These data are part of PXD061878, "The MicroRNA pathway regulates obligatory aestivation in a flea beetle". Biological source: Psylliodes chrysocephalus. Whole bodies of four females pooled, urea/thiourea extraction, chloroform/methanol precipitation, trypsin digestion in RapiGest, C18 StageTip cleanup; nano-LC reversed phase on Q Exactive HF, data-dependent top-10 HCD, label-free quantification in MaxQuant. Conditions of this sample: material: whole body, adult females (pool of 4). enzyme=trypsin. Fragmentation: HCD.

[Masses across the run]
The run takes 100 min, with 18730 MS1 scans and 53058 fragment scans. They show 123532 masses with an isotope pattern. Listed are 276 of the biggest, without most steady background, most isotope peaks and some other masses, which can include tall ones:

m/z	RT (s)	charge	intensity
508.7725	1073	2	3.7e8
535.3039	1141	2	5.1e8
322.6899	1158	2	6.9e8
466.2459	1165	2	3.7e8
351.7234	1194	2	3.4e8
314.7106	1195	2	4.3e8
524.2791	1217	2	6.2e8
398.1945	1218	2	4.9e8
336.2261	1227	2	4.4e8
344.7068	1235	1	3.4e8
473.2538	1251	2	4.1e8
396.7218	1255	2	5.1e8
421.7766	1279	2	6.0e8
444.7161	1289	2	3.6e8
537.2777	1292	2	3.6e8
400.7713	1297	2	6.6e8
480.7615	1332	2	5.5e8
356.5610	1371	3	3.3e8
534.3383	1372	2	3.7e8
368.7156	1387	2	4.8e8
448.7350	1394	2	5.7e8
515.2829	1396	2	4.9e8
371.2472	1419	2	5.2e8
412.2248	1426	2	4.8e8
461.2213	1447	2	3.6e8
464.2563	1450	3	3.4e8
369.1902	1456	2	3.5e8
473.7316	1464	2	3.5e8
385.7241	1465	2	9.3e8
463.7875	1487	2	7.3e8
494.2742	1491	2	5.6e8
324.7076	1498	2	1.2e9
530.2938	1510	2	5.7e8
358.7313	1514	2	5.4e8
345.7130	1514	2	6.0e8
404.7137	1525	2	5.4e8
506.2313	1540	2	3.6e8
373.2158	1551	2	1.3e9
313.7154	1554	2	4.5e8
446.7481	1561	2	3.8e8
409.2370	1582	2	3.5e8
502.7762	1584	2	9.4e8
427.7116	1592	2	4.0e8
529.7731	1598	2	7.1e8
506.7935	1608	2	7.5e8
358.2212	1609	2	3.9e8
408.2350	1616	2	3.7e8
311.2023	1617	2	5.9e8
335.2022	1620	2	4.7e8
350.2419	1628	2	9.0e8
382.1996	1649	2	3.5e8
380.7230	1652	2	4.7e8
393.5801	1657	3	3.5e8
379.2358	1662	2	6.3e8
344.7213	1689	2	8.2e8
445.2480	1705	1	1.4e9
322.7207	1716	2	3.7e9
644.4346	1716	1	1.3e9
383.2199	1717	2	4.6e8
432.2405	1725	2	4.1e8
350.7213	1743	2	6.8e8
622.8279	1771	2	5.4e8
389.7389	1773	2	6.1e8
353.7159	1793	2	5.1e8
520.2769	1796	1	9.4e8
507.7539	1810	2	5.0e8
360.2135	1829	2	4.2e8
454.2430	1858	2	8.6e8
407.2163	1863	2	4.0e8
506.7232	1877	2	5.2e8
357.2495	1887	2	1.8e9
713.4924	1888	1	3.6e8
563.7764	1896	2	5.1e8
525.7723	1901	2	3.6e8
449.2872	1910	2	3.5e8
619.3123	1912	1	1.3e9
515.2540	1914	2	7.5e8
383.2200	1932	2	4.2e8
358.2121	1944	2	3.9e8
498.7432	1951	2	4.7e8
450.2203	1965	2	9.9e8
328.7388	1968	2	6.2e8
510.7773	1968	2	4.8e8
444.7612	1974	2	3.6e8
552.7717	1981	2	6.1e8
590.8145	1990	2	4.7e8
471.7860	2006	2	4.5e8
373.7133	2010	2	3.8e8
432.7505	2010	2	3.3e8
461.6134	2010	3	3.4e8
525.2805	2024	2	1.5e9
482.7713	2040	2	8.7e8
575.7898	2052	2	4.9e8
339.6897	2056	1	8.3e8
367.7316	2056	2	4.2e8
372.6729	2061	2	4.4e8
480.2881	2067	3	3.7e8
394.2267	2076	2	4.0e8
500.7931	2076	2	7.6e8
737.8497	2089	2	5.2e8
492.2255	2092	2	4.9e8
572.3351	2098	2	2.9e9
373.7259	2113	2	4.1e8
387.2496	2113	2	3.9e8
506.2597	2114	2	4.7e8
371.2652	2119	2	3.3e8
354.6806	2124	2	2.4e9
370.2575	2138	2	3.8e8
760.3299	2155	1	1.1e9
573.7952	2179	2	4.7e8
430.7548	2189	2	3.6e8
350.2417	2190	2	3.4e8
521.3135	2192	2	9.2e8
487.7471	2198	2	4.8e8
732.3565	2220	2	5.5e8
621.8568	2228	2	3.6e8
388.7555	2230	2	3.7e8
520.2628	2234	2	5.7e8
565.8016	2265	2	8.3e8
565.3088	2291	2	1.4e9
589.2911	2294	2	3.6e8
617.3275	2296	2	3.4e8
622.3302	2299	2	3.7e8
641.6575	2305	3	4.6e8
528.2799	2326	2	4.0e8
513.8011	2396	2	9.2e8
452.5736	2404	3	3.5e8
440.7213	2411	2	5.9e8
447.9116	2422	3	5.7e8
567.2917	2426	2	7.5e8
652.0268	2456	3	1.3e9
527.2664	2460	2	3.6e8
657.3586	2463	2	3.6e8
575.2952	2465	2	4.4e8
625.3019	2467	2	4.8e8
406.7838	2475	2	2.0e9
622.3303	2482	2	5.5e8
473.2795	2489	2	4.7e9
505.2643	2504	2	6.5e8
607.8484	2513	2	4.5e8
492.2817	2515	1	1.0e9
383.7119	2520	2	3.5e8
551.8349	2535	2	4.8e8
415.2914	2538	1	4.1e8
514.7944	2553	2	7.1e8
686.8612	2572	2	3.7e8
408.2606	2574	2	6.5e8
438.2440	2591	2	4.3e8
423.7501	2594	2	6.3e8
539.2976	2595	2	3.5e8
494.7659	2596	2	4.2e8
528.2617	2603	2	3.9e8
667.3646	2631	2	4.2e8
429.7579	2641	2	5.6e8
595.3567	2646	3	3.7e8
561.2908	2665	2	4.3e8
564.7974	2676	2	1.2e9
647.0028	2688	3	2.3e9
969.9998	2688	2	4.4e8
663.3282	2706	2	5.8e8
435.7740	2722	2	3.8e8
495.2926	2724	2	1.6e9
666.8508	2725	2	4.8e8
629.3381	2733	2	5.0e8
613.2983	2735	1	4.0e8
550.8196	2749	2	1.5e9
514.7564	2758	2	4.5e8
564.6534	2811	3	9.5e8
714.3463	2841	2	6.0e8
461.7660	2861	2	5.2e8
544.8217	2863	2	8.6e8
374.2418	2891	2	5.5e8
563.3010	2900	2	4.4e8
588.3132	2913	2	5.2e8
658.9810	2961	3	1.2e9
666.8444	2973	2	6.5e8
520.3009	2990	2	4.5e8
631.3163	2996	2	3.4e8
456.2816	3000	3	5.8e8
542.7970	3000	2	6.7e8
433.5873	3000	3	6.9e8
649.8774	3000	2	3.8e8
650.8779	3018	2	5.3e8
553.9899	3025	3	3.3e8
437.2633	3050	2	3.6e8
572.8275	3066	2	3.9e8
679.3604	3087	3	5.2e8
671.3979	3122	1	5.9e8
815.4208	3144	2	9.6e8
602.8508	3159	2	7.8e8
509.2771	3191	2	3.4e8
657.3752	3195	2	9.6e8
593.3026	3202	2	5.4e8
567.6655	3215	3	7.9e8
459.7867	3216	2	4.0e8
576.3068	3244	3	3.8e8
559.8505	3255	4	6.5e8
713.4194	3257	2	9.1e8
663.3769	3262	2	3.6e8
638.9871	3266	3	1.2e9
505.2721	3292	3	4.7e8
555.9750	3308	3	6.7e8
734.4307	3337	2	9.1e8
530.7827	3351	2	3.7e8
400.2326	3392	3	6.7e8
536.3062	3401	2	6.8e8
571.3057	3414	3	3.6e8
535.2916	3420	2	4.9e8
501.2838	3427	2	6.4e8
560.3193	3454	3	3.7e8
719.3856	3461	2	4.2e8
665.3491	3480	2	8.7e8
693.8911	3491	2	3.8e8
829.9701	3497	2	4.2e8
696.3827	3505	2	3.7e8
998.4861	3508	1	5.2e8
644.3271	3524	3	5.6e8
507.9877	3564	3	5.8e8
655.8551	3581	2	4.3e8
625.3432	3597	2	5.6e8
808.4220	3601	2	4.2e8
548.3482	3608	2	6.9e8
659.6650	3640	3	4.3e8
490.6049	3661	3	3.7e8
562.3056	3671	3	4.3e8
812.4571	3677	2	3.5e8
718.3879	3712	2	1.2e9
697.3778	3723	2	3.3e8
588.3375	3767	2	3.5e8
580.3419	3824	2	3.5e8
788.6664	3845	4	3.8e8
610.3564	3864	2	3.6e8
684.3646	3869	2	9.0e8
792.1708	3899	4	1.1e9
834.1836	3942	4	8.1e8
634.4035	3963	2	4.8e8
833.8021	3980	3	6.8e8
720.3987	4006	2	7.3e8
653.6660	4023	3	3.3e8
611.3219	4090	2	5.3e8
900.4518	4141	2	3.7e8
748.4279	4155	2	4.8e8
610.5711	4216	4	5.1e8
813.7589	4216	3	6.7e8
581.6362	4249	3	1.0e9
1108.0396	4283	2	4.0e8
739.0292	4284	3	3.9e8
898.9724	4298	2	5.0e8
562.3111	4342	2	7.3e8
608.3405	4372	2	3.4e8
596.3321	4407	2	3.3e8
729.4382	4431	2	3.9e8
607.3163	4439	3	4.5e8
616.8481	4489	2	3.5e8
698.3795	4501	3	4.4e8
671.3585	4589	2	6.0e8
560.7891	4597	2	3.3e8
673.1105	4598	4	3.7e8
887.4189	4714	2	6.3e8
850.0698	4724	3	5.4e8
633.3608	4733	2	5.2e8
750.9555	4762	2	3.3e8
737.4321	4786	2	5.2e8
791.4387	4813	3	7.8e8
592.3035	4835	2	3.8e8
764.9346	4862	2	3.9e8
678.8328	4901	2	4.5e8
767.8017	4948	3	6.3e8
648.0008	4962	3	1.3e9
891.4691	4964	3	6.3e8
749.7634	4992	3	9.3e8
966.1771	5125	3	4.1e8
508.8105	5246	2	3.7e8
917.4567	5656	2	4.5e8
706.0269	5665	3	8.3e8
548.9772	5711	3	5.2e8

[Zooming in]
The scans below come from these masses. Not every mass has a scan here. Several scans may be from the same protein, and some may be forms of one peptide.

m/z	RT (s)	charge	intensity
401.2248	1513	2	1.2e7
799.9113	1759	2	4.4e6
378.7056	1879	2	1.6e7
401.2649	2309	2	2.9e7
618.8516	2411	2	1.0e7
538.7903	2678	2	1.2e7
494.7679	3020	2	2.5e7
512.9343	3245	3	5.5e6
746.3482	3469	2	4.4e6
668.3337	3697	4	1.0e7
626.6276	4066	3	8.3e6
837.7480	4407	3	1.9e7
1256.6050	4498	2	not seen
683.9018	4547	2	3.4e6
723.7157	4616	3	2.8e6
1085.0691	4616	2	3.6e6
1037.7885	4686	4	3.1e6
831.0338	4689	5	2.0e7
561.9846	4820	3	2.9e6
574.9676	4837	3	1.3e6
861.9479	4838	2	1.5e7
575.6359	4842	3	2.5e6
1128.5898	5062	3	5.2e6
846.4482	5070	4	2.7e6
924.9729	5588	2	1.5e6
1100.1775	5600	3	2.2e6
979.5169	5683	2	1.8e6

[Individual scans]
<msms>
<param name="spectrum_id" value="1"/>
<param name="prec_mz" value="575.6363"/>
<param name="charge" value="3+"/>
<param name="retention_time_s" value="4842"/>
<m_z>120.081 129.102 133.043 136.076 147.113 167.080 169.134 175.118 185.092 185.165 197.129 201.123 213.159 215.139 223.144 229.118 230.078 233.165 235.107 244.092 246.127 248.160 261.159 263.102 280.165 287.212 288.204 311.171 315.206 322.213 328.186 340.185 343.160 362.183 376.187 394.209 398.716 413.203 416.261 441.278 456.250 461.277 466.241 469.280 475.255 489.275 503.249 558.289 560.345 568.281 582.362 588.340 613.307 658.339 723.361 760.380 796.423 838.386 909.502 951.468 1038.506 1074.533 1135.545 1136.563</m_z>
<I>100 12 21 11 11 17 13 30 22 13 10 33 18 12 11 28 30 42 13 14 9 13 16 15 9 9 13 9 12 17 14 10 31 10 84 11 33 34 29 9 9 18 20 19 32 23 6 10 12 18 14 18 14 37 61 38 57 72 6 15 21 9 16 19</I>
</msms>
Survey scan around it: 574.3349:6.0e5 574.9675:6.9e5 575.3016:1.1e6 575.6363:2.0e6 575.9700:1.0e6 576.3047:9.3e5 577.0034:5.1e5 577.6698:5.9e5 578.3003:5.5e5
Suggested sequence: LFDIVPSLDFC(+57.02)QIR via the M+2 peak, probability 99%
Source protein: RRM domain-containing protein (PSYICH_LOCUS6091, A0A9P0CS20)
Marked peaks: 120.08: F immonium; 376.19: b3; 838.39: y6; 723.36: y5; 233.17: a2; 413.20: int. PSLD; 201.12: int. SL; 475.26: int. FDIV; 175.12: y1; 416.26: y3; 229.12: int. DI; 489.28: b4; 185.09: int. PS; 133.04: C(cam) immonium; 1038.51: y8; 213.16: int. IV; 568.28: y9++; 588.34: b5; 461.28: a4; 167.08: int. PS-H2O; 1135.55: y9; 261.16: b2; 951.47: y7; 263.10: int. FD; 328.19: int. DIV; 169.13: int. VP-CO; 235.11: int. FD-CO; 288.20: y2; 185.17: int. IV-CO; 560.35: a5; 197.13: int. VP; 362.18: y5++

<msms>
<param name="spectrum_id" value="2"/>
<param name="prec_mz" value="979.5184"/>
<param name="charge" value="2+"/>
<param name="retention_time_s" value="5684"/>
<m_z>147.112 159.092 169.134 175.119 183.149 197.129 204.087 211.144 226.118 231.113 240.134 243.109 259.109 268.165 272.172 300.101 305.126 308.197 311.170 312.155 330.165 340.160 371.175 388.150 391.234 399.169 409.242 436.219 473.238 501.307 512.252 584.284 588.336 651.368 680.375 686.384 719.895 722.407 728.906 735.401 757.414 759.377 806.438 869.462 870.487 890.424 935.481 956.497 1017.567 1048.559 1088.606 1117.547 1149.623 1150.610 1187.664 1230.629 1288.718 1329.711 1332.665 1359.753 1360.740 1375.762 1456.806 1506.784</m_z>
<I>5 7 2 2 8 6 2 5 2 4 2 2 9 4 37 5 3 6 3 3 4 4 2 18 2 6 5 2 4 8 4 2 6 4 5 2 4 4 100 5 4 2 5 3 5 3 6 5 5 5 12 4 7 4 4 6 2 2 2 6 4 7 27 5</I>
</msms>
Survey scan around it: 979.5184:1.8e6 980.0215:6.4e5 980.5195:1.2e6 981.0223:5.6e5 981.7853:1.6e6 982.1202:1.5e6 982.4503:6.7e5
Suggested sequence: ESLVEAVLNIMVDDVSPK, probability 45%; else anything else, probability 55%
Source protein: Small ribosomal subunit protein mS39 (PSYICH_LOCUS8783, A0A9P0GCA4), if the peptide is right
Marked peaks: 1230.63: y11; 147.11: y1; 1117.55: y10; 330.17: b3; 890.42: y8; 312.16: b3-H2O; 1329.71: y12; 759.38: y7

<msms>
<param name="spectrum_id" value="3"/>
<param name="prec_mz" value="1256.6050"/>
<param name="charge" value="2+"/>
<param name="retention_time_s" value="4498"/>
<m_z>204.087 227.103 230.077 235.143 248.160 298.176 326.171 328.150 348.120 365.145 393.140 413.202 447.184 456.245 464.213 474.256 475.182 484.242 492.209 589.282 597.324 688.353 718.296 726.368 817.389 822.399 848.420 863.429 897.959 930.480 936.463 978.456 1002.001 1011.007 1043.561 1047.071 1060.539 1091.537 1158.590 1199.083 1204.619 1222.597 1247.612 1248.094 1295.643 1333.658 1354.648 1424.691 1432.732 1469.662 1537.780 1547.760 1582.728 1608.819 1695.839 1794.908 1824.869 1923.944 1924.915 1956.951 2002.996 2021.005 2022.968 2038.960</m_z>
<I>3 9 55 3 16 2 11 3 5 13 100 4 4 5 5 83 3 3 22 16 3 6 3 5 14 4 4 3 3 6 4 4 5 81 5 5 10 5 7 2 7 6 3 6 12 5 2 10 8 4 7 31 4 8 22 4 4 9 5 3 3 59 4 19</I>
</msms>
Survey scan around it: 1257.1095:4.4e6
Suggested sequence: DNYVPEVSALEHDIIEVDPETK, probability 99%
Source protein: Small ribosomal subunit protein eS17 (PSYICH_LOCUS2796, A0A9P0CLN7)
Marked peaks: 393.14: b3; 474.26: y4; 1011.01: y18++; 2021.01: y18; 230.08: b2; 492.21: b4; 1695.84: b15; 2038.96: b18; 248.16: y2; 589.28: y5; 817.39: y7; 365.15: a3; 1295.64: y11; 326.17: int. VPE; 1424.69: y12; 1060.54: y19++; 1923.94: b17; 227.10: int. PE; 1608.82: y14; 1537.78: y13; 1158.59: y10; 1248.09: precursor-NH3++; 688.35: y6; 930.48: y8; 1043.56: y9; 464.21: a4; 1002.00: y18-H2O++; 456.25: y4-H2O; 1469.66: b13; 1824.87: b16; 1794.91: y16; 848.42: b15++; 1582.73: b14; 413.20: int. PEVS; 328.15: int. PET; 897.96: y16++; 597.32: int. PEVSAL; 2003.00: y18-H2O; 718.30: b6; 1247.61: precursor-H2O++; 484.24: int. PEVSA; 475.18: b4-NH3; 1199.08: y21++

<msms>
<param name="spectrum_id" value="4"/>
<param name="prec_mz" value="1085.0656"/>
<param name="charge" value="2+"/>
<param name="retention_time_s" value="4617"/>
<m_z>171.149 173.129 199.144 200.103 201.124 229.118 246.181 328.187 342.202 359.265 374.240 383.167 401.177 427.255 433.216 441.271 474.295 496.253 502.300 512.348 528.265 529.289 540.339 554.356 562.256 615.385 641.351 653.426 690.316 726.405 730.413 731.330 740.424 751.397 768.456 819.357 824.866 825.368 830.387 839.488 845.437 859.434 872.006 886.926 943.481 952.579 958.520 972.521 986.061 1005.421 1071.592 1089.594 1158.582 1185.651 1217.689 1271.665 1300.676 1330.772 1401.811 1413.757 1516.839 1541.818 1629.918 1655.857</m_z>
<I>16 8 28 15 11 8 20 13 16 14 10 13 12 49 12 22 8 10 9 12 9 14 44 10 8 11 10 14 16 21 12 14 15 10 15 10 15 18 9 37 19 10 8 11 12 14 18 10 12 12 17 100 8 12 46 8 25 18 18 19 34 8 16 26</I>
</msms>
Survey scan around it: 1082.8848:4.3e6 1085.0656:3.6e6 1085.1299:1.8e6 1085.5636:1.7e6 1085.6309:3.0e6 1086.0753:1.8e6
Suggested sequence: AQNSINQLDNLLDDLQQVK, probability 99%
Source protein: Uncharacterized protein (PSYICH_LOCUS12632, A0A9P0D0I9)
Marked peaks: 1655.86: y14; 1300.68: y11; 246.18: y2; 845.44: y7; 1413.76: y12; 958.52: y8; 342.20: int. LLD; 200.10: b2; 383.17: b4-H2O; 1185.65: y10; 401.18: b4; 730.41: y6; 615.39: y5; 496.25: b5-H2O; 374.24: y3; 502.30: y4; 1541.82: y13

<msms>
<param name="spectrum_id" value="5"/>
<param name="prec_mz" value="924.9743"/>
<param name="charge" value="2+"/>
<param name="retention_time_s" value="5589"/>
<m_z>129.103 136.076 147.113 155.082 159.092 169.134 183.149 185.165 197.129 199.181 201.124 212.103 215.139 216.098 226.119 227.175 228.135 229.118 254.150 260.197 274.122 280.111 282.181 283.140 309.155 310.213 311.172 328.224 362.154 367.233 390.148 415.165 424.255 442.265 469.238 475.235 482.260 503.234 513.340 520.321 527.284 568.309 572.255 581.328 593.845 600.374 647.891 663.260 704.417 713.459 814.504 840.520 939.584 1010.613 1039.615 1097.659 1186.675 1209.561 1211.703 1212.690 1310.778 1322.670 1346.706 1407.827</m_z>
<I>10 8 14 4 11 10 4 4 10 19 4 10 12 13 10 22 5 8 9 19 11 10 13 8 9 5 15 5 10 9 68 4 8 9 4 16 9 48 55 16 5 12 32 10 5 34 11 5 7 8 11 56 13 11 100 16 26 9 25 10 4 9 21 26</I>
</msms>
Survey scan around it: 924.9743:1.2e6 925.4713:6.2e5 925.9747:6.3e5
Suggested sequence: C(+39.99)FVIC(+57.02)FPQTLSPGVLK, probability 70%; else anything else, probability 30%
Source protein: RRM domain-containing protein (PSYICH_LOCUS6091, A0A9P0CS20), if the peptide is right
Marked peaks: 1039.62: y10; 390.15: b3; 513.34: y5; 503.23: b4; 600.37: y6; 1186.68: y11; 1346.71: y12; 260.20: y2; 475.24: a4; 147.11: y1; 215.14: int. TL; 274.12: int. IC(+57.02); 814.50: y8; 362.15: a3; 197.13: int. TL-H2O; 226.12: int. PQ; 129.10: y1-H2O; 254.15: int. PGV; 367.23: int. PGVL; 713.46: y7; 593.85: y11++; 527.28: int. PQTLS; 663.26: b5; 155.08: int. PG; 201.12: int. LS

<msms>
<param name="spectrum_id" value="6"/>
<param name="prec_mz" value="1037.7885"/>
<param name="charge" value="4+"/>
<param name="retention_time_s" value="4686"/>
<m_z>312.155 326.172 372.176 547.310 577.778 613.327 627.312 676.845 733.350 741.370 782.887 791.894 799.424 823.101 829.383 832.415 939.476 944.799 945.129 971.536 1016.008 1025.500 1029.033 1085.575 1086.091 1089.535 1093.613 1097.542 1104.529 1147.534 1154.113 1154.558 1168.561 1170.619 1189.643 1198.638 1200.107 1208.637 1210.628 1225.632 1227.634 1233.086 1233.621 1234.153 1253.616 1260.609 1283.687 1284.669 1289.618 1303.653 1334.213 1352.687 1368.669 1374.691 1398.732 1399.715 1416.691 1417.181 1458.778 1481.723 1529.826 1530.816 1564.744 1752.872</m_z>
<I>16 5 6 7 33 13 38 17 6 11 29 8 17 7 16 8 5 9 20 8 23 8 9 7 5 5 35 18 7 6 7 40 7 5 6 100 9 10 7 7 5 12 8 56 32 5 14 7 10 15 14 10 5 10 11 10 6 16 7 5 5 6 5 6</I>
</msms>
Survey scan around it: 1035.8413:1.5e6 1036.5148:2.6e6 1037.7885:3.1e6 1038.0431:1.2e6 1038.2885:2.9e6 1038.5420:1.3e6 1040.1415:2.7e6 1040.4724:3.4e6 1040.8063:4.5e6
Suggested sequence: VSNIHDYPVEVVETVAPEIDAEVLAHIDPNLRPPGNTK, probability 90%
Source protein: Uncharacterized protein (PSYICH_LOCUS12632, A0A9P0D0I9)
Marked peaks: 1198.64: y22++; 1234.15: y23++; 1154.56: b10; 627.31: b11++; 1093.61: y10; 577.78: b10++; 1253.62: b11; 782.89: b14-H2O++; 676.85: b12++; 799.42: y22+++; 829.38: b7; 1283.69: y24++; 1334.21: y25++; 613.33: y6; 1398.73: y26++; 741.37: b13++; 1208.64: y11; 1352.69: b12; 1029.03: y19++; 1025.50: b9; 791.89: b14++; 832.42: b15-H2O++; 971.54: y18++; 1458.78: y13; 1085.58: y20++; 823.10: y23+++; 1225.63: y23-NH3++; 547.31: y10++; 1189.64: y22-H2O++; 1530.82: y14 M+1; 1752.87: b16; 1564.74: b14-H2O; 1529.83: y14; 1089.54: b30+++; 326.17: int. PVE; 1481.72: b13

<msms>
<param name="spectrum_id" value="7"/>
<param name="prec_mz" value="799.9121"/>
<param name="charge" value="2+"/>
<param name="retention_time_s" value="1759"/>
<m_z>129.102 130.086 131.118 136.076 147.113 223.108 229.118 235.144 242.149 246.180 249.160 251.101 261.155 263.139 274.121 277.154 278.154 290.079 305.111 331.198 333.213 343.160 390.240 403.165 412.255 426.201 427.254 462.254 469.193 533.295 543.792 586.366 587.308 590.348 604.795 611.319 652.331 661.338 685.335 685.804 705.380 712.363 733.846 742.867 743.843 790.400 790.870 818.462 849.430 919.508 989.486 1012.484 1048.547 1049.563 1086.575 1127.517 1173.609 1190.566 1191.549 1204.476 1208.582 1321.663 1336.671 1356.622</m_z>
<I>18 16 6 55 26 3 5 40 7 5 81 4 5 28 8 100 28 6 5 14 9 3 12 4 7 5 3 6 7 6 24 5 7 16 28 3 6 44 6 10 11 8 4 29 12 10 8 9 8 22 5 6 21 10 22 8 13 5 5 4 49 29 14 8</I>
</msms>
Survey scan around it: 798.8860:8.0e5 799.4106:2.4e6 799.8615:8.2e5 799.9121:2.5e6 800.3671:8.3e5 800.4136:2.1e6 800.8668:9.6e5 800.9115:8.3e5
Suggested sequence: IYIC(+57.02)ETIDKESVK via the M+1 peak, probability 90%
Marked peaks: 277.15: b2; 249.16: a2; 136.08: Y immonium; 1208.58: y10; 661.34: y11++; 1321.66: y11; 742.87: y12++; 604.80: y10++; 147.11: y1; 919.51: y8; 1048.55: y9; 129.10: y1-H2O; 130.09: y1-NH3; 590.35: y5; 390.24: b3; 705.38: y6; 790.40: precursor-H2O++; 333.21: y3; 818.46: y7; 274.12: int. IC(+57.02); 290.08: int. C(+57.02)E; 652.33: y11-H2O++; 462.25: y4; 246.18: y2; 1191.55: y10-NH3; 1190.57: y10-H2O; 403.17: int. IC(+57.02)E
Looks chimeric with: IDNEDYHTSFVMK, 2+, precursor 799.86. Ions: 229.12: b2; 278.15: y2; 343.16: b3; 611.32: y5; 849.43: y7; 1012.48: y8; 1127.52: y9

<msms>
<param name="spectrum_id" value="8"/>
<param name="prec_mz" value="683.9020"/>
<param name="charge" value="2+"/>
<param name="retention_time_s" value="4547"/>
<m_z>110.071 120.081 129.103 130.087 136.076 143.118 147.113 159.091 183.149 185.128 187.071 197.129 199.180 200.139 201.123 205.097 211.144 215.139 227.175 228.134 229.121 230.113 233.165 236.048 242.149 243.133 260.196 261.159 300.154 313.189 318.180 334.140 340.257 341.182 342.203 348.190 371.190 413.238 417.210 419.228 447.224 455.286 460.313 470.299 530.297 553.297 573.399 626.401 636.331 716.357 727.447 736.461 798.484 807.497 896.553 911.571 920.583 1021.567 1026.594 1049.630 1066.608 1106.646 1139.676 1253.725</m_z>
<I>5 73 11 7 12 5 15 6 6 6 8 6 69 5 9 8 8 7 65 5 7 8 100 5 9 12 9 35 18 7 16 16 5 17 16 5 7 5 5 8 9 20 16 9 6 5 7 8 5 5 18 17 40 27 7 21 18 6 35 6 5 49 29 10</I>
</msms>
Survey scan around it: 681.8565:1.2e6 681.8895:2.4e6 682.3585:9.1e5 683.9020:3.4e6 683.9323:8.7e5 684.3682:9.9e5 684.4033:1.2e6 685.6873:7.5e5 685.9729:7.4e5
Suggested sequence: LFGELAYISIIK, probability 99%
Source protein: RRM domain-containing protein (PSYICH_LOCUS6091, A0A9P0CS20)
Marked peaks: 233.17: a2; 120.08: F immonium; 199.18: int. II-CO; 227.18: int. II; 1106.65: y10; 261.16: b2; 807.50: y7; 300.15: int. GEL; 920.58: y8; 736.46: y6; 460.31: y4; 334.14: int. FGE; 318.18: b3; 147.11: y1; 243.13: int. EL; 136.08: Y immonium; 129.10: y1-H2O; 1253.73: y11; 447.22: b4; 260.20: y2; 201.12: int. IS; 419.23: a4; 187.07: int. GE; 205.10: int. FG; 573.40: y5; 130.09: y1-NH3; 371.19: int. GELA; 215.14: int. EL-CO; 1049.63: y9; 185.13: int. LA; 348.19: int. LAY

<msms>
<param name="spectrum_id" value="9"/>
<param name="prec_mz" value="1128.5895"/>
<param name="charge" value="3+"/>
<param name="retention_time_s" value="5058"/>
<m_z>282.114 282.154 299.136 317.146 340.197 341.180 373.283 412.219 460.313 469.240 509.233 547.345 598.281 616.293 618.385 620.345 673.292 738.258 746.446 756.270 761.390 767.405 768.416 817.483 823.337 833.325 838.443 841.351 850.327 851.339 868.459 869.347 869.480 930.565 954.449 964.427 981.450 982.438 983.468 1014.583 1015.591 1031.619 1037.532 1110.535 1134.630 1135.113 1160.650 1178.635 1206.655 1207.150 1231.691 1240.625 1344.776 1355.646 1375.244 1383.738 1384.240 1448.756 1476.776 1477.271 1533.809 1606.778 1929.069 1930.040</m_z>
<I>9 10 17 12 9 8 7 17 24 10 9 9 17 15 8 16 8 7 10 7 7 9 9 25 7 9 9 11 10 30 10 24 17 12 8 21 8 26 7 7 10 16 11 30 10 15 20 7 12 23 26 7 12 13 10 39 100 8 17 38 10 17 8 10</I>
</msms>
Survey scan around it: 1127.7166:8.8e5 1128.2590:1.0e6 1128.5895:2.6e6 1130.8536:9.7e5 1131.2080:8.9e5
Suggested sequence: SAASLGEPSGIGSPN(+0.98)KPDLMQLAETIAQASSLIK via the M+1 peak, probability 65%; else SAASLGEPSGIGSPNKPDLMQ(+0.98)LAETIAQASSLIK via the M+1 peak, probability 25%
Source protein: RRM domain-containing protein (PSYICH_LOCUS6091, A0A9P0CS20)
Marked peaks (top candidate): 1384.24: y27++; 1477.27: y29++; 1231.69: y12; 817.48: y8; 460.31: y4; 1207.15: y23++; 1160.65: y11; 412.22: b5-H2O; 598.28: b7-H2O; 299.14: b4-H2O; 1031.62: y10; 1135.11: y21++; 616.29: b7; 1344.78: y13; 930.57: y9; 317.15: b4; 1533.81: y30++; 1375.24: y27-H2O++; 746.45: y7; 469.24: b6-H2O; 1015.59: y10-NH3 M+1; 547.35: y5; 618.39: y6; 1929.07: y18; 1448.76: y28++; 373.28: y3; 1178.64: y22++; 1014.58: y10-NH3

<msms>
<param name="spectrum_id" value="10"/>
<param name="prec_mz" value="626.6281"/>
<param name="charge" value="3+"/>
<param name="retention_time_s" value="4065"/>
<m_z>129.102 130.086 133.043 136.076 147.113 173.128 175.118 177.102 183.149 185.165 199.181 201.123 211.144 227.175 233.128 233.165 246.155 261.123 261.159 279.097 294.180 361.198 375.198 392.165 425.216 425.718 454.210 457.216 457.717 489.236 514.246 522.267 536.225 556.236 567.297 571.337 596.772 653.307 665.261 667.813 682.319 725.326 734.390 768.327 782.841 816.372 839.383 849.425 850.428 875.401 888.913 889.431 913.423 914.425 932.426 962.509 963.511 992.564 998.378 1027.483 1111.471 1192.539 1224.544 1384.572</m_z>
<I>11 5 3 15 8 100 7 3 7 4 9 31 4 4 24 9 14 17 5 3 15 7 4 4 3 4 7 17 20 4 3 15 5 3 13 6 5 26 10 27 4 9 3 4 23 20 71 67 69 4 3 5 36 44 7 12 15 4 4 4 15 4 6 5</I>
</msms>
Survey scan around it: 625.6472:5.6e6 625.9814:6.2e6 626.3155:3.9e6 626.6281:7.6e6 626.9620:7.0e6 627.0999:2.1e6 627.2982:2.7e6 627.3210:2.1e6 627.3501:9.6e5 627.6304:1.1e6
Suggested sequence: unidentified

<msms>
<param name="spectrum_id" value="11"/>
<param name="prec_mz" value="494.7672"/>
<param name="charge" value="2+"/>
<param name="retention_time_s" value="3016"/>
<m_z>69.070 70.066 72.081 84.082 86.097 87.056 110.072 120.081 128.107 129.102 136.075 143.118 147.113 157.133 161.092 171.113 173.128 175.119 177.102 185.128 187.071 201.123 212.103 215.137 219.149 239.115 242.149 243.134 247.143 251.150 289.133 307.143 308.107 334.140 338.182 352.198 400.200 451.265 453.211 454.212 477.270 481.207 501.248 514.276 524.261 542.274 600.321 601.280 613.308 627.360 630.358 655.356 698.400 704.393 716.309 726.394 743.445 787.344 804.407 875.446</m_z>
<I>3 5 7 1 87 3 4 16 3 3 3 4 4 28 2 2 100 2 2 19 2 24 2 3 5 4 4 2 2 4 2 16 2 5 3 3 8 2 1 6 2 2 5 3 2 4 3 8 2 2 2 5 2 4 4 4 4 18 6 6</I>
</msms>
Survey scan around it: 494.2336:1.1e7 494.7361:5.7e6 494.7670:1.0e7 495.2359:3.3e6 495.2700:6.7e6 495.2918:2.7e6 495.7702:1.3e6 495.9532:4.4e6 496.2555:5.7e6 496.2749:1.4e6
Suggested sequence: IAGFVTHLM, probability 95%
Source protein: Small ribosomal subunit protein eS17 (PSYICH_LOCUS2796, A0A9P0CLN7)
Marked peaks: 173.13: int. VT-CO; 86.10: L/I immonium; 157.13: a2; 201.12: int. VT; 185.13: b2; 120.08: F immonium; 400.20: y3; 72.08: V immonium; 804.41: y7; 875.45: y8; 219.15: int. FV-CO; 501.25: y4; 242.15: b3; 726.39: b7; 239.12: int. TH; 110.07: H immonium; 251.15: int. HL; 338.18: int. VTH; 600.32: y5; 352.20: int. THL; 247.14: int. FV; 698.40: a7; 451.27: int. VTHL

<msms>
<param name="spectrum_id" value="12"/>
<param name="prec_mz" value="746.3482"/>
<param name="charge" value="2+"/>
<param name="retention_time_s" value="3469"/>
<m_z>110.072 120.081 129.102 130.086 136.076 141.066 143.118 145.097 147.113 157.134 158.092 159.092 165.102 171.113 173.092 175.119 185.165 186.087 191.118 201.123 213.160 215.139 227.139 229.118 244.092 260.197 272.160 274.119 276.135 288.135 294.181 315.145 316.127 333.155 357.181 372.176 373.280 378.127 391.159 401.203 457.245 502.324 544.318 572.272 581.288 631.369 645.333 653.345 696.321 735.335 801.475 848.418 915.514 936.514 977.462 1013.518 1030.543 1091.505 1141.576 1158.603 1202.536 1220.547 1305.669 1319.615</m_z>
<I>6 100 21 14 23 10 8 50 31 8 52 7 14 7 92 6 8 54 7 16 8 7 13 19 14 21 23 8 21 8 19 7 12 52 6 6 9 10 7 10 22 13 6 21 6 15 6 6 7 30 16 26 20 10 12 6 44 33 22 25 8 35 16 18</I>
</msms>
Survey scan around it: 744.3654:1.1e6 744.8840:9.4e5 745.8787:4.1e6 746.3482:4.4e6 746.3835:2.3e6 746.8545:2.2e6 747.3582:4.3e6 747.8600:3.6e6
Suggested sequence: TAVENELYDYFK, probability 90%
Source protein: RRM domain-containing protein (PSYICH_LOCUS6091, A0A9P0CS20)
Marked peaks: 120.08: F immonium; 173.09: b2; 145.10: a2; 1220.55: y9; 1091.51: y8; 147.11: y1; 735.34: y5; 848.42: y6; 272.16: b3; 136.08: Y immonium; 457.25: y3; 129.10: y1-H2O; 572.27: y4; 294.18: y2; 229.12: int. VE; 1319.62: y10; 201.12: int. VE-CO; 130.09: y1-NH3; 244.09: int. EN; 977.46: y7; 401.20: b4; 1202.54: y9-H2O; 143.12: int. AV-CO; 171.11: int. AV
Looks chimeric with: NAFQDNGLEEILK, 2+, precursor 745.88. Ions: 186.09: b2; 260.20: y2; 333.16: b3; 373.28: y3; 502.32: y4; 631.37: y5; 801.48: y7; 915.51: y8; 1030.54: y9; 1158.60: y10; 1305.67: y11

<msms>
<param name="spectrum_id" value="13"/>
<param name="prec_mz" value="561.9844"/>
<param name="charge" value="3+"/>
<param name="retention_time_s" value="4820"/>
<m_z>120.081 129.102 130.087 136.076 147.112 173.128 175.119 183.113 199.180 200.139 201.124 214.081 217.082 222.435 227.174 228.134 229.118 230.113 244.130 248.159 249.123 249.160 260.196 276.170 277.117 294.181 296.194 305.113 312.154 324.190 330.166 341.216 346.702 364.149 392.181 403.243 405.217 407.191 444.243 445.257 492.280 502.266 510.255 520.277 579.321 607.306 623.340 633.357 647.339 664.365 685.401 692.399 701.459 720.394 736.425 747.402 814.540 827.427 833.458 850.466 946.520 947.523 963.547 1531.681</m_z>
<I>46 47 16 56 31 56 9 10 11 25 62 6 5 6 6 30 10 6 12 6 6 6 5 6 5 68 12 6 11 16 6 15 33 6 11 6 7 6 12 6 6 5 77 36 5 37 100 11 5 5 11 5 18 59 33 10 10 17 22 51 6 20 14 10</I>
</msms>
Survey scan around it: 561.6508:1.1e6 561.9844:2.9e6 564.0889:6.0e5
Suggested sequence: TVKDYILNILSEFK via the M+1 peak, probability 99%
Source protein: Small ribosomal subunit protein mS39 (PSYICH_LOCUS8783, A0A9P0GCA4)
Marked peaks: 623.34: y5; 510.26: y4; 294.18: y2; 201.12: b2; 720.39: b6; 136.08: Y immonium; 173.13: a2; 850.47: y7; 129.10: y1-H2O; 120.08: F immonium; 607.31: b5; 520.28: int. KDYI; 736.43: y6; 147.11: y1; 228.13: int. LN; 200.14: int. LN-CO; 947.52: b8; 130.09: y1-NH3; 341.22: int. ILN; 963.55: y8; 444.24: b4; 244.13: int. KD; 199.18: int. IL-CO; 312.15: int. LSE-H2O; 392.18: int. DYI; 183.11: b2-H2O; 405.22: y3-H2O; 364.15: int. SEF; 407.19: int. KDY; 330.17: int. LSE; 249.12: int. EF-CO; 276.17: y2-H2O; 946.52: y8-NH3; 227.17: int. IL; 277.12: int. EF; 217.08: int. SE; 692.40: a6

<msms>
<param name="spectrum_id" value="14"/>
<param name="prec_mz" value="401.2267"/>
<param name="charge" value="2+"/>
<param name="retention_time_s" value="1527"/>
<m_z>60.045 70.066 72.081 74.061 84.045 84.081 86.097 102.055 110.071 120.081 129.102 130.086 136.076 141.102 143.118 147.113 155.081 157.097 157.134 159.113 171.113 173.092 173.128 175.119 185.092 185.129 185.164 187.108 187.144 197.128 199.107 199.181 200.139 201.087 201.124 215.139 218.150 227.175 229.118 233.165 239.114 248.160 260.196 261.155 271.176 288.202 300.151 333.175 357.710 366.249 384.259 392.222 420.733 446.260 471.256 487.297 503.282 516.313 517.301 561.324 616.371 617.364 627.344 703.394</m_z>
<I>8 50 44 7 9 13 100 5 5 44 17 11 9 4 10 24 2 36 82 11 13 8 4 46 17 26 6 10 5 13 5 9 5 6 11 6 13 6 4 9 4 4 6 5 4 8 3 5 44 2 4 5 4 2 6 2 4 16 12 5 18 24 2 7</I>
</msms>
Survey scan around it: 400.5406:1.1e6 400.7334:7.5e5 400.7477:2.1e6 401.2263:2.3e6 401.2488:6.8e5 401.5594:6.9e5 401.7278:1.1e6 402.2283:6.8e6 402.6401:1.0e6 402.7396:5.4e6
Suggested sequence: SPTDILR, probability 98%
Source protein: Small ribosomal subunit protein mS39 (PSYICH_LOCUS8783, A0A9P0GCA4)
Marked peaks: 86.10: L/I immonium; 70.07: P immonium; 175.12: y1; 357.71: y6++; 157.10: a2; 617.36: y5; 185.09: b2; 516.31: y4; 171.11: int. PT-CO; 201.12: int. DI-CO; 199.18: int. IL-CO; 288.20: y2; 60.05: a1; 74.06: T immonium; 227.18: int. IL; 392.22: precursor-H2O++; 199.11: int. PT; 271.18: y2-NH3; 384.26: y3-NH3; 229.12: int. DI

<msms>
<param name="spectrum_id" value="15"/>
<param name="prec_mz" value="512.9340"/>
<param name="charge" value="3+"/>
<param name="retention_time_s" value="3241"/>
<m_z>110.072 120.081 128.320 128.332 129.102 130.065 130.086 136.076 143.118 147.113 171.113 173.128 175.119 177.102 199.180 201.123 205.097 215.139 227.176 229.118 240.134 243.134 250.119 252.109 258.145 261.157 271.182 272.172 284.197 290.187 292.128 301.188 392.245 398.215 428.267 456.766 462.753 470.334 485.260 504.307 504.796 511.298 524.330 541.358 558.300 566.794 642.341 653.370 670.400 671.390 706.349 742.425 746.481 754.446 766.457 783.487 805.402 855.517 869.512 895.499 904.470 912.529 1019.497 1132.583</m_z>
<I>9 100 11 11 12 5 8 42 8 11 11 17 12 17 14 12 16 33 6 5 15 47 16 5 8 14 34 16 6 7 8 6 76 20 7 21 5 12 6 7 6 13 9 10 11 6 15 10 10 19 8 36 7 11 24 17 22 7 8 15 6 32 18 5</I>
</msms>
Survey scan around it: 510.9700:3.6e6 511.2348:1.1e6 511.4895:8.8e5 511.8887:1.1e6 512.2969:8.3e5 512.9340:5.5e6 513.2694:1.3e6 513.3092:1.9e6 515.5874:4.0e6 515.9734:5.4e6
Suggested sequence: FGSLIDVYMLHNK, probability 99%
Source protein: RRM domain-containing protein (PSYICH_LOCUS6091, A0A9P0CS20)
Marked peaks: 120.08: F immonium; 136.08: Y immonium; 805.40: y6; 398.22: y3; 1019.50: y8; 177.10: a2; 205.10: b2; 642.34: y5; 240.13: int. GSL-H2O; 261.16: y2; 511.30: y4; 129.10: y1-H2O; 147.11: y1; 110.07: H immonium; 292.13: b3; 258.15: int. GSL; 130.09: y1-NH3; 904.47: y7; 566.79: y9++; 1132.58: y9
Looks chimeric with: LGIALWAGPK, 2+, precursor 513.31. Ions: 171.11: b2; 284.20: b3; 301.19: y3; 558.30: y5; 671.39: y6; 742.43: y7; 912.53: y9

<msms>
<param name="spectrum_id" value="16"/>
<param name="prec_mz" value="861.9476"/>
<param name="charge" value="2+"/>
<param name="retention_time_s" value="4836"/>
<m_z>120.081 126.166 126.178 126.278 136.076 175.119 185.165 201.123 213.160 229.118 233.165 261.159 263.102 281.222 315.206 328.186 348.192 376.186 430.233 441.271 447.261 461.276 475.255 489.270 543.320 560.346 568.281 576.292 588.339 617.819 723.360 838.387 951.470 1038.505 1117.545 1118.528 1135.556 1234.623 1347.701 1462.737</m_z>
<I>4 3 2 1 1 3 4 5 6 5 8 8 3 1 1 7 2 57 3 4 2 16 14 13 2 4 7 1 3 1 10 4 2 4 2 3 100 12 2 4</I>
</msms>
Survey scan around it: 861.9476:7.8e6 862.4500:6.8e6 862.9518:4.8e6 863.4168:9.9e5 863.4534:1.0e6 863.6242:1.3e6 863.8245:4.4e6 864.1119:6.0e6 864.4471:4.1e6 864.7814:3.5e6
Suggested sequence: LFDIVPSLDFC(+57.02)QIR, probability 99%
Source protein: RRM domain-containing protein (PSYICH_LOCUS6091, A0A9P0CS20)
Marked peaks: 1135.56: y9; 376.19: b3; 461.28: a4; 475.26: int. FDIV; 489.27: b4; 1234.62: y10; 723.36: y5; 261.16: b2; 233.17: a2; 328.19: int. DIV; 568.28: y9++; 213.16: int. IV; 201.12: int. SL; 229.12: int. DI; 560.35: a5; 120.08: F immonium; 1038.51: y8; 838.39: y6; 1462.74: y12; 185.17: int. IV-CO; 588.34: b5; 263.10: int. FD; 1118.53: y9-NH3; 175.12: y1; 1347.70: y11; 348.19: a3; 1117.55: y9-H2O; 951.47: y7; 617.82: y10++; 576.29: y4

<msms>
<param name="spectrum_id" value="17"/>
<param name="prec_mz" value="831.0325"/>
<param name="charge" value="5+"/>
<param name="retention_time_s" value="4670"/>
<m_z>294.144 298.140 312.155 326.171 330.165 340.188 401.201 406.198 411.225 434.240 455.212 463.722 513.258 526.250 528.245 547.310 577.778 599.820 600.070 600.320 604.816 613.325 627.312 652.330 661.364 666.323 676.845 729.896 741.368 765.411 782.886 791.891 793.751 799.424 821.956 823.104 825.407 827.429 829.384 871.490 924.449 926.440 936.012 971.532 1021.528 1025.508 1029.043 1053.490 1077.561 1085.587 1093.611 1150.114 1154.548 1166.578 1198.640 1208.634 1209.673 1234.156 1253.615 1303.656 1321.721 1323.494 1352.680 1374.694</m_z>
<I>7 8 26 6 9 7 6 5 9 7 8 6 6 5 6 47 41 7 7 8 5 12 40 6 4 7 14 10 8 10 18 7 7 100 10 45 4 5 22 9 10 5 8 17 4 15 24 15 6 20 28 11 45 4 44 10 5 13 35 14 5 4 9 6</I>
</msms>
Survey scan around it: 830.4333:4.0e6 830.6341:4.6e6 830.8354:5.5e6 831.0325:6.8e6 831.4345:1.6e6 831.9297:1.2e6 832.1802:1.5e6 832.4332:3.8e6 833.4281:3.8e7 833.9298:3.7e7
Suggested sequence: VSNIHDYPVEVVETVAPEIDAEVLAHIDPNLRPPGNTK via the M+3 peak, probability 99%
Source protein: Uncharacterized protein (PSYICH_LOCUS12632, A0A9P0D0I9)
Marked peaks: 799.42: y22+++; 547.31: y10++; 1154.55: b10; 823.10: y23+++; 1198.64: y22++; 577.78: b10++; 627.31: b11++; 1253.62: b11; 1093.61: y10; 312.16: int. VET-H2O; 1029.04: y19++; 829.38: b7; 1085.59: y20++; 782.89: b14-H2O++; 971.53: y18++; 1025.51: b9; 676.85: b12++; 1234.16: y23++; 613.33: y6; 1150.11: y21++; 821.96: y15++; 765.41: y14++; 729.90: y13++; 1208.63: y11; 330.17: int. VET; 871.49: y16++; 411.23: int. APEI; 1352.68: b12; 741.37: b13++; 455.21: b8-NH3++; 936.01: y17++; 298.14: int. APE; 340.19: int. PEI; 666.32: b6; 791.89: b14++; 513.26: b9++; 326.17: int. PVE; 401.20: int. ETVA; 463.72: b8++; 526.25: int. PEIDA; 1321.72: y12; 926.44: b8; 661.36: y12++

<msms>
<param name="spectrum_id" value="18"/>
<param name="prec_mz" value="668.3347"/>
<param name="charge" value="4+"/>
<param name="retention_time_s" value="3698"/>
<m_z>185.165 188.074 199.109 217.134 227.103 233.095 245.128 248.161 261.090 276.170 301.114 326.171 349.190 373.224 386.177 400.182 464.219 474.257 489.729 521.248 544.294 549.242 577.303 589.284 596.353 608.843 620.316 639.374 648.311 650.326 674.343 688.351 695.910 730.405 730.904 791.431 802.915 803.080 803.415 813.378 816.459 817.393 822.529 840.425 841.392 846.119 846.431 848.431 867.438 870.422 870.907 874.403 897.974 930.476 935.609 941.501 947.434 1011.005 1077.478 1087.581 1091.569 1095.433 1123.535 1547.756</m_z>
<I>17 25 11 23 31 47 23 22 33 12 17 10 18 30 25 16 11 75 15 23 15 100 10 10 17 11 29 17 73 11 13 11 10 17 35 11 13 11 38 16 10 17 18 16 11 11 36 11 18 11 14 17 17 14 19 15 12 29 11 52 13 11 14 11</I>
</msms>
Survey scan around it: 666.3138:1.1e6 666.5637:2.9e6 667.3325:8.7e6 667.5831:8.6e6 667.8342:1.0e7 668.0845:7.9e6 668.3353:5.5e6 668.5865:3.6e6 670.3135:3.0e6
Suggested sequence: RDNYVPEVSALEHDIIEVDPETK via the M+2 peak, probability 99%
Source protein: Small ribosomal subunit protein eS17 (PSYICH_LOCUS2796, A0A9P0CLN7)
Marked peaks: 549.24: b4; 474.26: y4; 648.31: b5; 1011.01: y18++; 620.32: a5; 386.18: b3; 521.25: a4; 248.16: y2; 874.40: b7; 817.39: y7; 813.38: b14++; 930.48: y8; 674.34: y18+++; 848.43: y15++; 688.35: y6; 589.28: y5; 326.17: int. VPE

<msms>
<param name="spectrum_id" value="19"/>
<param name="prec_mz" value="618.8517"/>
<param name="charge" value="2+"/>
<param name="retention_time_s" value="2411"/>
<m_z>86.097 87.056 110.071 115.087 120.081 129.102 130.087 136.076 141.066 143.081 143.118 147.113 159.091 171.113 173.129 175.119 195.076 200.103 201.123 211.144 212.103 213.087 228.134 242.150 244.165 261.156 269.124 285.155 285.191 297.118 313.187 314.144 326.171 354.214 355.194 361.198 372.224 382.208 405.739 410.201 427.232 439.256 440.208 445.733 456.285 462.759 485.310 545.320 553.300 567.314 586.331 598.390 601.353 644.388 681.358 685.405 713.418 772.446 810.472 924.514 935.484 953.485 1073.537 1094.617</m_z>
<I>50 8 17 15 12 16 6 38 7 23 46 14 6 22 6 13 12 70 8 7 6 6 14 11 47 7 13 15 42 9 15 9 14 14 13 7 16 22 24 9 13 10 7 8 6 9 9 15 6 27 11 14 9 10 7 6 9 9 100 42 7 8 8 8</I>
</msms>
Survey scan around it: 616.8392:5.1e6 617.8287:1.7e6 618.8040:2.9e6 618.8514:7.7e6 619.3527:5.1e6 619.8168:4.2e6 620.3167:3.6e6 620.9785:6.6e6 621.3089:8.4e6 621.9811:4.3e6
Suggested sequence: AAGLNPDLLQPK, probability 99%
Source protein: RRM domain-containing protein (PSYICH_LOCUS6091, A0A9P0CS20)
Marked peaks: 810.47: y7; 200.10: b3; 86.10: L/I immonium; 244.17: y2; 143.12: int. GL-CO; 285.19: a4; 924.51: y8; 567.31: int. PDLLQ; 405.74: y7++; 143.08: b2; 171.11: int. GL; 382.21: int. GLNP; 129.10: y1-H2O; 372.22: y3; 285.16: int. GLN; 115.09: a2; 313.19: b4; 598.39: y5; 326.17: int. PDL; 354.21: y3-H2O; 147.11: y1; 228.13: int. LN; 355.19: y3-NH3; 427.23: b5; 242.15: int. LQ; 439.26: int. PDLL; 410.20: b5-NH3; 485.31: y4; 713.42: y6; 462.76: y8++; 87.06: N immonium; 1094.62: y10; 213.09: int. PD; 212.10: int. NP; 130.09: y1-NH3

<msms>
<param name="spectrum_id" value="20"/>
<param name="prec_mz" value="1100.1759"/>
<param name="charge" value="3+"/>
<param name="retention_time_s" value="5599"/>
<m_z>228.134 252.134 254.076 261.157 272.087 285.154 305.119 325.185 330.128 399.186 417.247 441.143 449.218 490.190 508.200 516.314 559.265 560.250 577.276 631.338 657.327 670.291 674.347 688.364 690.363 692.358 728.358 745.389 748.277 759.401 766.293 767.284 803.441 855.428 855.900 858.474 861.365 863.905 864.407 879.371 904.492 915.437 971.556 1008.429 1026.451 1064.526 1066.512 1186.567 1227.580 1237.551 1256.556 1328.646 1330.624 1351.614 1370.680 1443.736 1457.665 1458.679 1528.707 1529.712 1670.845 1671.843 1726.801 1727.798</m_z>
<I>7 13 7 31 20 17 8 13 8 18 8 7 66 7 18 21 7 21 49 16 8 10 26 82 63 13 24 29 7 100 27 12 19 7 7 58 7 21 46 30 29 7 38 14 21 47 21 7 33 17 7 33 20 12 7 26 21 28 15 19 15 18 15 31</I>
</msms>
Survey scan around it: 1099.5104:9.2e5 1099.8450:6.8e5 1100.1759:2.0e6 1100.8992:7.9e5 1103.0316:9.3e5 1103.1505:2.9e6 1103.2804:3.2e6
Suggested sequence: DSSFAEELFQTISNPTAETYC(+57.02)TIIQGMNK via the M+3 peak, probability 60%; else DSSFAEELFQTISN(+0.98)PTAETYC(+57.02)TIIQGMNK via the M+2 peak, probability 35%
The 1 Da shift has two readings: isotope or deamidation.
Source protein: Small ribosomal subunit protein mS39 (PSYICH_LOCUS8783, A0A9P0GCA4)
Marked peaks (top candidate): 449.22: y4; 690.36: y6; 577.28: y5; 1064.53: y9; 864.41: y15++ M+1; 1328.65: y11; 1227.58: y10; 1727.80: y15 M+1; 261.16: y2; 879.37: b8; 904.49: y8; 1458.68: y12 M+1; 766.29: b7; 1457.67: y12; 1026.45: b9; 863.91: y15++; 560.25: y5-NH3; 272.09: b3-H2O; 803.44: y7; 1529.71: y13 M+1; 399.19: int. PTAE; 508.20: b5; 1237.55: b11-H2O; 1528.71: y13; 1726.80: y15; 1008.43: b9-H2O; 1351.61: b12-NH3; 330.13: int. AEE; 861.37: b8-H2O; 490.19: b5-H2O; 748.28: b7-H2O

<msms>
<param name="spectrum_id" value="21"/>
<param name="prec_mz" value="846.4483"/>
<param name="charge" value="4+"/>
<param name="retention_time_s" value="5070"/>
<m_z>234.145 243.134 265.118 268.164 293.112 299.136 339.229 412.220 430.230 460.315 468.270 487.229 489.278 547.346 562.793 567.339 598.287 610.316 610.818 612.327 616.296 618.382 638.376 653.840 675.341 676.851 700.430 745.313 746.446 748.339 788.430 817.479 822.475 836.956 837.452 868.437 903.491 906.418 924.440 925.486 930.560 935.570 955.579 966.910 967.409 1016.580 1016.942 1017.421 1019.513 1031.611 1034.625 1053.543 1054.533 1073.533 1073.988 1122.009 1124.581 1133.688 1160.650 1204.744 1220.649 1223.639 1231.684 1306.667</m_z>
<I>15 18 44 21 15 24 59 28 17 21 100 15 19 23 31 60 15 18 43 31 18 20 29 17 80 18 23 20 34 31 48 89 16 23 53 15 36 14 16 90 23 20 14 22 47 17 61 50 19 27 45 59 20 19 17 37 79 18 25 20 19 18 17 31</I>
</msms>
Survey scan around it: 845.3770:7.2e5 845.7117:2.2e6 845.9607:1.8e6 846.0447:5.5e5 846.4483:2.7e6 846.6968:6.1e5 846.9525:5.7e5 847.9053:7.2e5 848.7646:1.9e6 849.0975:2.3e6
Suggested sequence: SAASLGEPSGIGSPNKPDLMQLAETIAQASSLIK via the M+1 peak, probability 90%
Source protein: RRM domain-containing protein (PSYICH_LOCUS6091, A0A9P0CS20)
Marked peaks: 817.48: y8; 746.45: y7; 412.22: b5-H2O; 1031.61: y10; 1160.65: y11; 299.14: b4-H2O; 547.35: y5; 930.56: y9; 460.32: y4; 618.38: y6; 1019.51: b21++; 616.30: b7; 430.23: b5; 1231.68: y12; 598.29: b7-H2O

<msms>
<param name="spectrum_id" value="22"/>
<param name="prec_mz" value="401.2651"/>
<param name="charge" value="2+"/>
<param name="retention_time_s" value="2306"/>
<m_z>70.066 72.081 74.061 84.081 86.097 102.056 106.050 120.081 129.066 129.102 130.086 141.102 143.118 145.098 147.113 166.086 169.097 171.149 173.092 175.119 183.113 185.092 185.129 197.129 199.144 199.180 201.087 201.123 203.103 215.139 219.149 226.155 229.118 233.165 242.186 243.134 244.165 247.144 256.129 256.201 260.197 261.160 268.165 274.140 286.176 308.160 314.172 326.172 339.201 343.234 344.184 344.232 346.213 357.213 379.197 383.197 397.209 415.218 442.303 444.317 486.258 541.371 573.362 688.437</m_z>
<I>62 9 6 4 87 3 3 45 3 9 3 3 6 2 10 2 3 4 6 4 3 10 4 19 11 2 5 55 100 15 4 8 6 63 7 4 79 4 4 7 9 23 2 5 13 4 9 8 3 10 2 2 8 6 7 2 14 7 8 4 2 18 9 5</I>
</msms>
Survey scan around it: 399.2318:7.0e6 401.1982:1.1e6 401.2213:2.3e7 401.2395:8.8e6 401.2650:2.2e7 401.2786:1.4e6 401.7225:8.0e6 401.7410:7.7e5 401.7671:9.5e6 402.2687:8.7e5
Suggested sequence: LFVVVPK, probability 99%
Source protein: RRM domain-containing protein (PSYICH_LOCUS6091, A0A9P0CS20)
Marked peaks: 86.10: L/I immonium; 244.17: y2; 233.17: a2; 70.07: P immonium; 120.08: F immonium; 261.16: b2; 197.13: int. VP; 541.37: y5; 199.14: int. VV; 343.23: y3; 147.11: y1; 129.10: y1-H2O; 72.08: V immonium; 226.16: y2-H2O; 346.21: int. FVV; 442.30: y4; 688.44: y6; 84.08: K-NH3 immonium; 219.15: int. FV-CO; 247.14: int. FV; 171.15: int. VV-CO; 130.09: y1-NH3

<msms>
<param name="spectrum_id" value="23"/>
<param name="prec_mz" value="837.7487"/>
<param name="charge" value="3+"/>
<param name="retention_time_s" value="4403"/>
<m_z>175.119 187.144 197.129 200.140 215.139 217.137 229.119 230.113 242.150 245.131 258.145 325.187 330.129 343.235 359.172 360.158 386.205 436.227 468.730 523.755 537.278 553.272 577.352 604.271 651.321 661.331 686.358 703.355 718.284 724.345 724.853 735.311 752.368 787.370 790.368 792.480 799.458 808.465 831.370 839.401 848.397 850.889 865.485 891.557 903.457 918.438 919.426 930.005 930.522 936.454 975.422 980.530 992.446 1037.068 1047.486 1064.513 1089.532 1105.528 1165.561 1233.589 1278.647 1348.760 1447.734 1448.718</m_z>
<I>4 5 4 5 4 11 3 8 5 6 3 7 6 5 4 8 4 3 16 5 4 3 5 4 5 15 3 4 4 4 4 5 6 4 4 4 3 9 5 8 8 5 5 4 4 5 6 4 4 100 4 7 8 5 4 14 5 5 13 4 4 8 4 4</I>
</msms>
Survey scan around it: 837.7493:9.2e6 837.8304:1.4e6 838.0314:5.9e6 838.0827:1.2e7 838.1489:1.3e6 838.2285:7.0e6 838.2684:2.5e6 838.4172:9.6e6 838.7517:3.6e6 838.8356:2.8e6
Suggested sequence: MLDFNNISGLQLTQPSTNTFNR, probability 99%
Source protein: Small ribosomal subunit protein eS17 (PSYICH_LOCUS2796, A0A9P0CLN7)
Marked peaks: 936.45: y8; 468.73: y8++; 1064.51: y9; 1165.56: y10; 217.14: a2; 839.40: y7; 992.45: b9; 230.11: int. TQ; 848.40: b7; 360.16: b3; 752.37: y6; 245.13: b2; 919.43: y8-NH3; 918.44: y8-H2O; 1105.53: b10; 735.31: b6; 242.15: int. LQ; 187.14: int. LT-CO; 523.76: y9-H2O++; 831.37: b7-NH3; 651.32: y5; 975.42: b9-NH3; 1047.49: y9-NH3; 1447.73: b13; 1278.65: y11; 1233.59: b11; 197.13: int. LT-H2O; 215.14: int. LT; 386.21: int. SGLQ; 718.28: b6-NH3; 175.12: y1; 537.28: y4; 229.12: int. LD; 258.15: int. ISG; 436.23: y3
Looks chimeric with: NLPFNWLEPPEYR, 2+, precursor 837.92. Ions: 325.19: b3; 661.33: y5; 790.37: y6; 903.46: y7; 1089.53: y8

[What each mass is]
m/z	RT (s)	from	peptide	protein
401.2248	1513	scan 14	SPTDILR	Small ribosomal subunit protein mS39 (A0A9P0GCA4)
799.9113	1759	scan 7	IYIC(+57.02)ETIDKESVK via the M+1 peak	-
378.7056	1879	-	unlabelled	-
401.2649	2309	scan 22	LFVVVPK	RRM domain-containing protein (A0A9P0CS20)
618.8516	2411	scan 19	AAGLNPDLLQPK	RRM domain-containing protein (A0A9P0CS20)
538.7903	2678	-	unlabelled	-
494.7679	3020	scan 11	IAGFVTHLM	Small ribosomal subunit protein eS17 (A0A9P0CLN7)
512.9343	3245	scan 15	FGSLIDVYMLHNK	RRM domain-containing protein (A0A9P0CS20)
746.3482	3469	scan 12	TAVENELYDYFK	RRM domain-containing protein (A0A9P0CS20)
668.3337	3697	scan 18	RDNYVPEVSALEHDIIEVDPETK via the M+2 peak	Small ribosomal subunit protein eS17 (A0A9P0CLN7)
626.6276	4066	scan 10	unlabelled	-
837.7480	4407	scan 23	MLDFNNISGLQLTQPSTNTFNR	Small ribosomal subunit protein eS17 (A0A9P0CLN7)
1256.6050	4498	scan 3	DNYVPEVSALEHDIIEVDPETK	Small ribosomal subunit protein eS17 (A0A9P0CLN7)
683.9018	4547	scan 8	LFGELAYISIIK	RRM domain-containing protein (A0A9P0CS20)
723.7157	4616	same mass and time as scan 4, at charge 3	AQNSINQLDNLLDDLQQVK	Uncharacterized protein (A0A9P0D0I9)
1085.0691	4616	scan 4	AQNSINQLDNLLDDLQQVK	Uncharacterized protein (A0A9P0D0I9)
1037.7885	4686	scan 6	VSNIHDYPVEVVETVAPEIDAEVLAHIDPNLRPPGNTK	Uncharacterized protein (A0A9P0D0I9)
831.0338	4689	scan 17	VSNIHDYPVEVVETVAPEIDAEVLAHIDPNLRPPGNTK via the M+3 peak	Uncharacterized protein (A0A9P0D0I9)
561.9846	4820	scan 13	TVKDYILNILSEFK via the M+1 peak	Small ribosomal subunit protein mS39 (A0A9P0GCA4)
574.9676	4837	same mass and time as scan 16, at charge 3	LFDIVPSLDFC(+57.02)QIR	RRM domain-containing protein (A0A9P0CS20)
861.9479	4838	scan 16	LFDIVPSLDFC(+57.02)QIR	RRM domain-containing protein (A0A9P0CS20)
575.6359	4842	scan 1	LFDIVPSLDFC(+57.02)QIR via the M+2 peak	RRM domain-containing protein (A0A9P0CS20)
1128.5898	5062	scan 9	SAASLGEPSGIGSPN(+0.98)KPDLMQLAETIAQASSLIK via the M+1 peak (uncertain)	RRM domain-containing protein (A0A9P0CS20)
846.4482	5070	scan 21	SAASLGEPSGIGSPNKPDLMQLAETIAQASSLIK via the M+1 peak	RRM domain-containing protein (A0A9P0CS20)
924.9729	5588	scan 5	C(+39.99)FVIC(+57.02)FPQTLSPGVLK (uncertain)	RRM domain-containing protein (A0A9P0CS20), if the peptide is right
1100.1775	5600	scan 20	DSSFAEELFQTISNPTAETYC(+57.02)TIIQGMNK via the M+3 peak (uncertain)	Small ribosomal subunit protein mS39 (A0A9P0GCA4)
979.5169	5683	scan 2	ESLVEAVLNIMVDDVSPK (only a guess)	Small ribosomal subunit protein mS39 (A0A9P0GCA4), if the peptide is right

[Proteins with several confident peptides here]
- Scans 1, 8, 9, 12, 15, 16, 19, 21 and 22: 7 peptides of RRM domain-containing protein (PSYICH_LOCUS6091, A0A9P0CS20). These scans cover residues 112-142, 246-259, 322-367 and 422-434 of its 484 residues. Scan 5 may belong here too.
- Scans 3, 11, 18 and 23: 4 peptides of Small ribosomal subunit protein eS17 (PSYICH_LOCUS2796, A0A9P0CLN7). These scans cover residues 50-58, 81-103 and 108-129 of its 131 residues.
- Scans 4, 6 and 17: 2 peptides of Uncharacterized protein (PSYICH_LOCUS12632, A0A9P0D0I9). These scans cover residues 138-156 and 244-281 of its 729 residues.
- Scans 13, 14 and 20: 3 peptides of Small ribosomal subunit protein mS39 (PSYICH_LOCUS8783, A0A9P0GCA4). These scans cover residues 44-50, 208-236 and 317-330 of its 657 residues. Scan 2 may belong here too.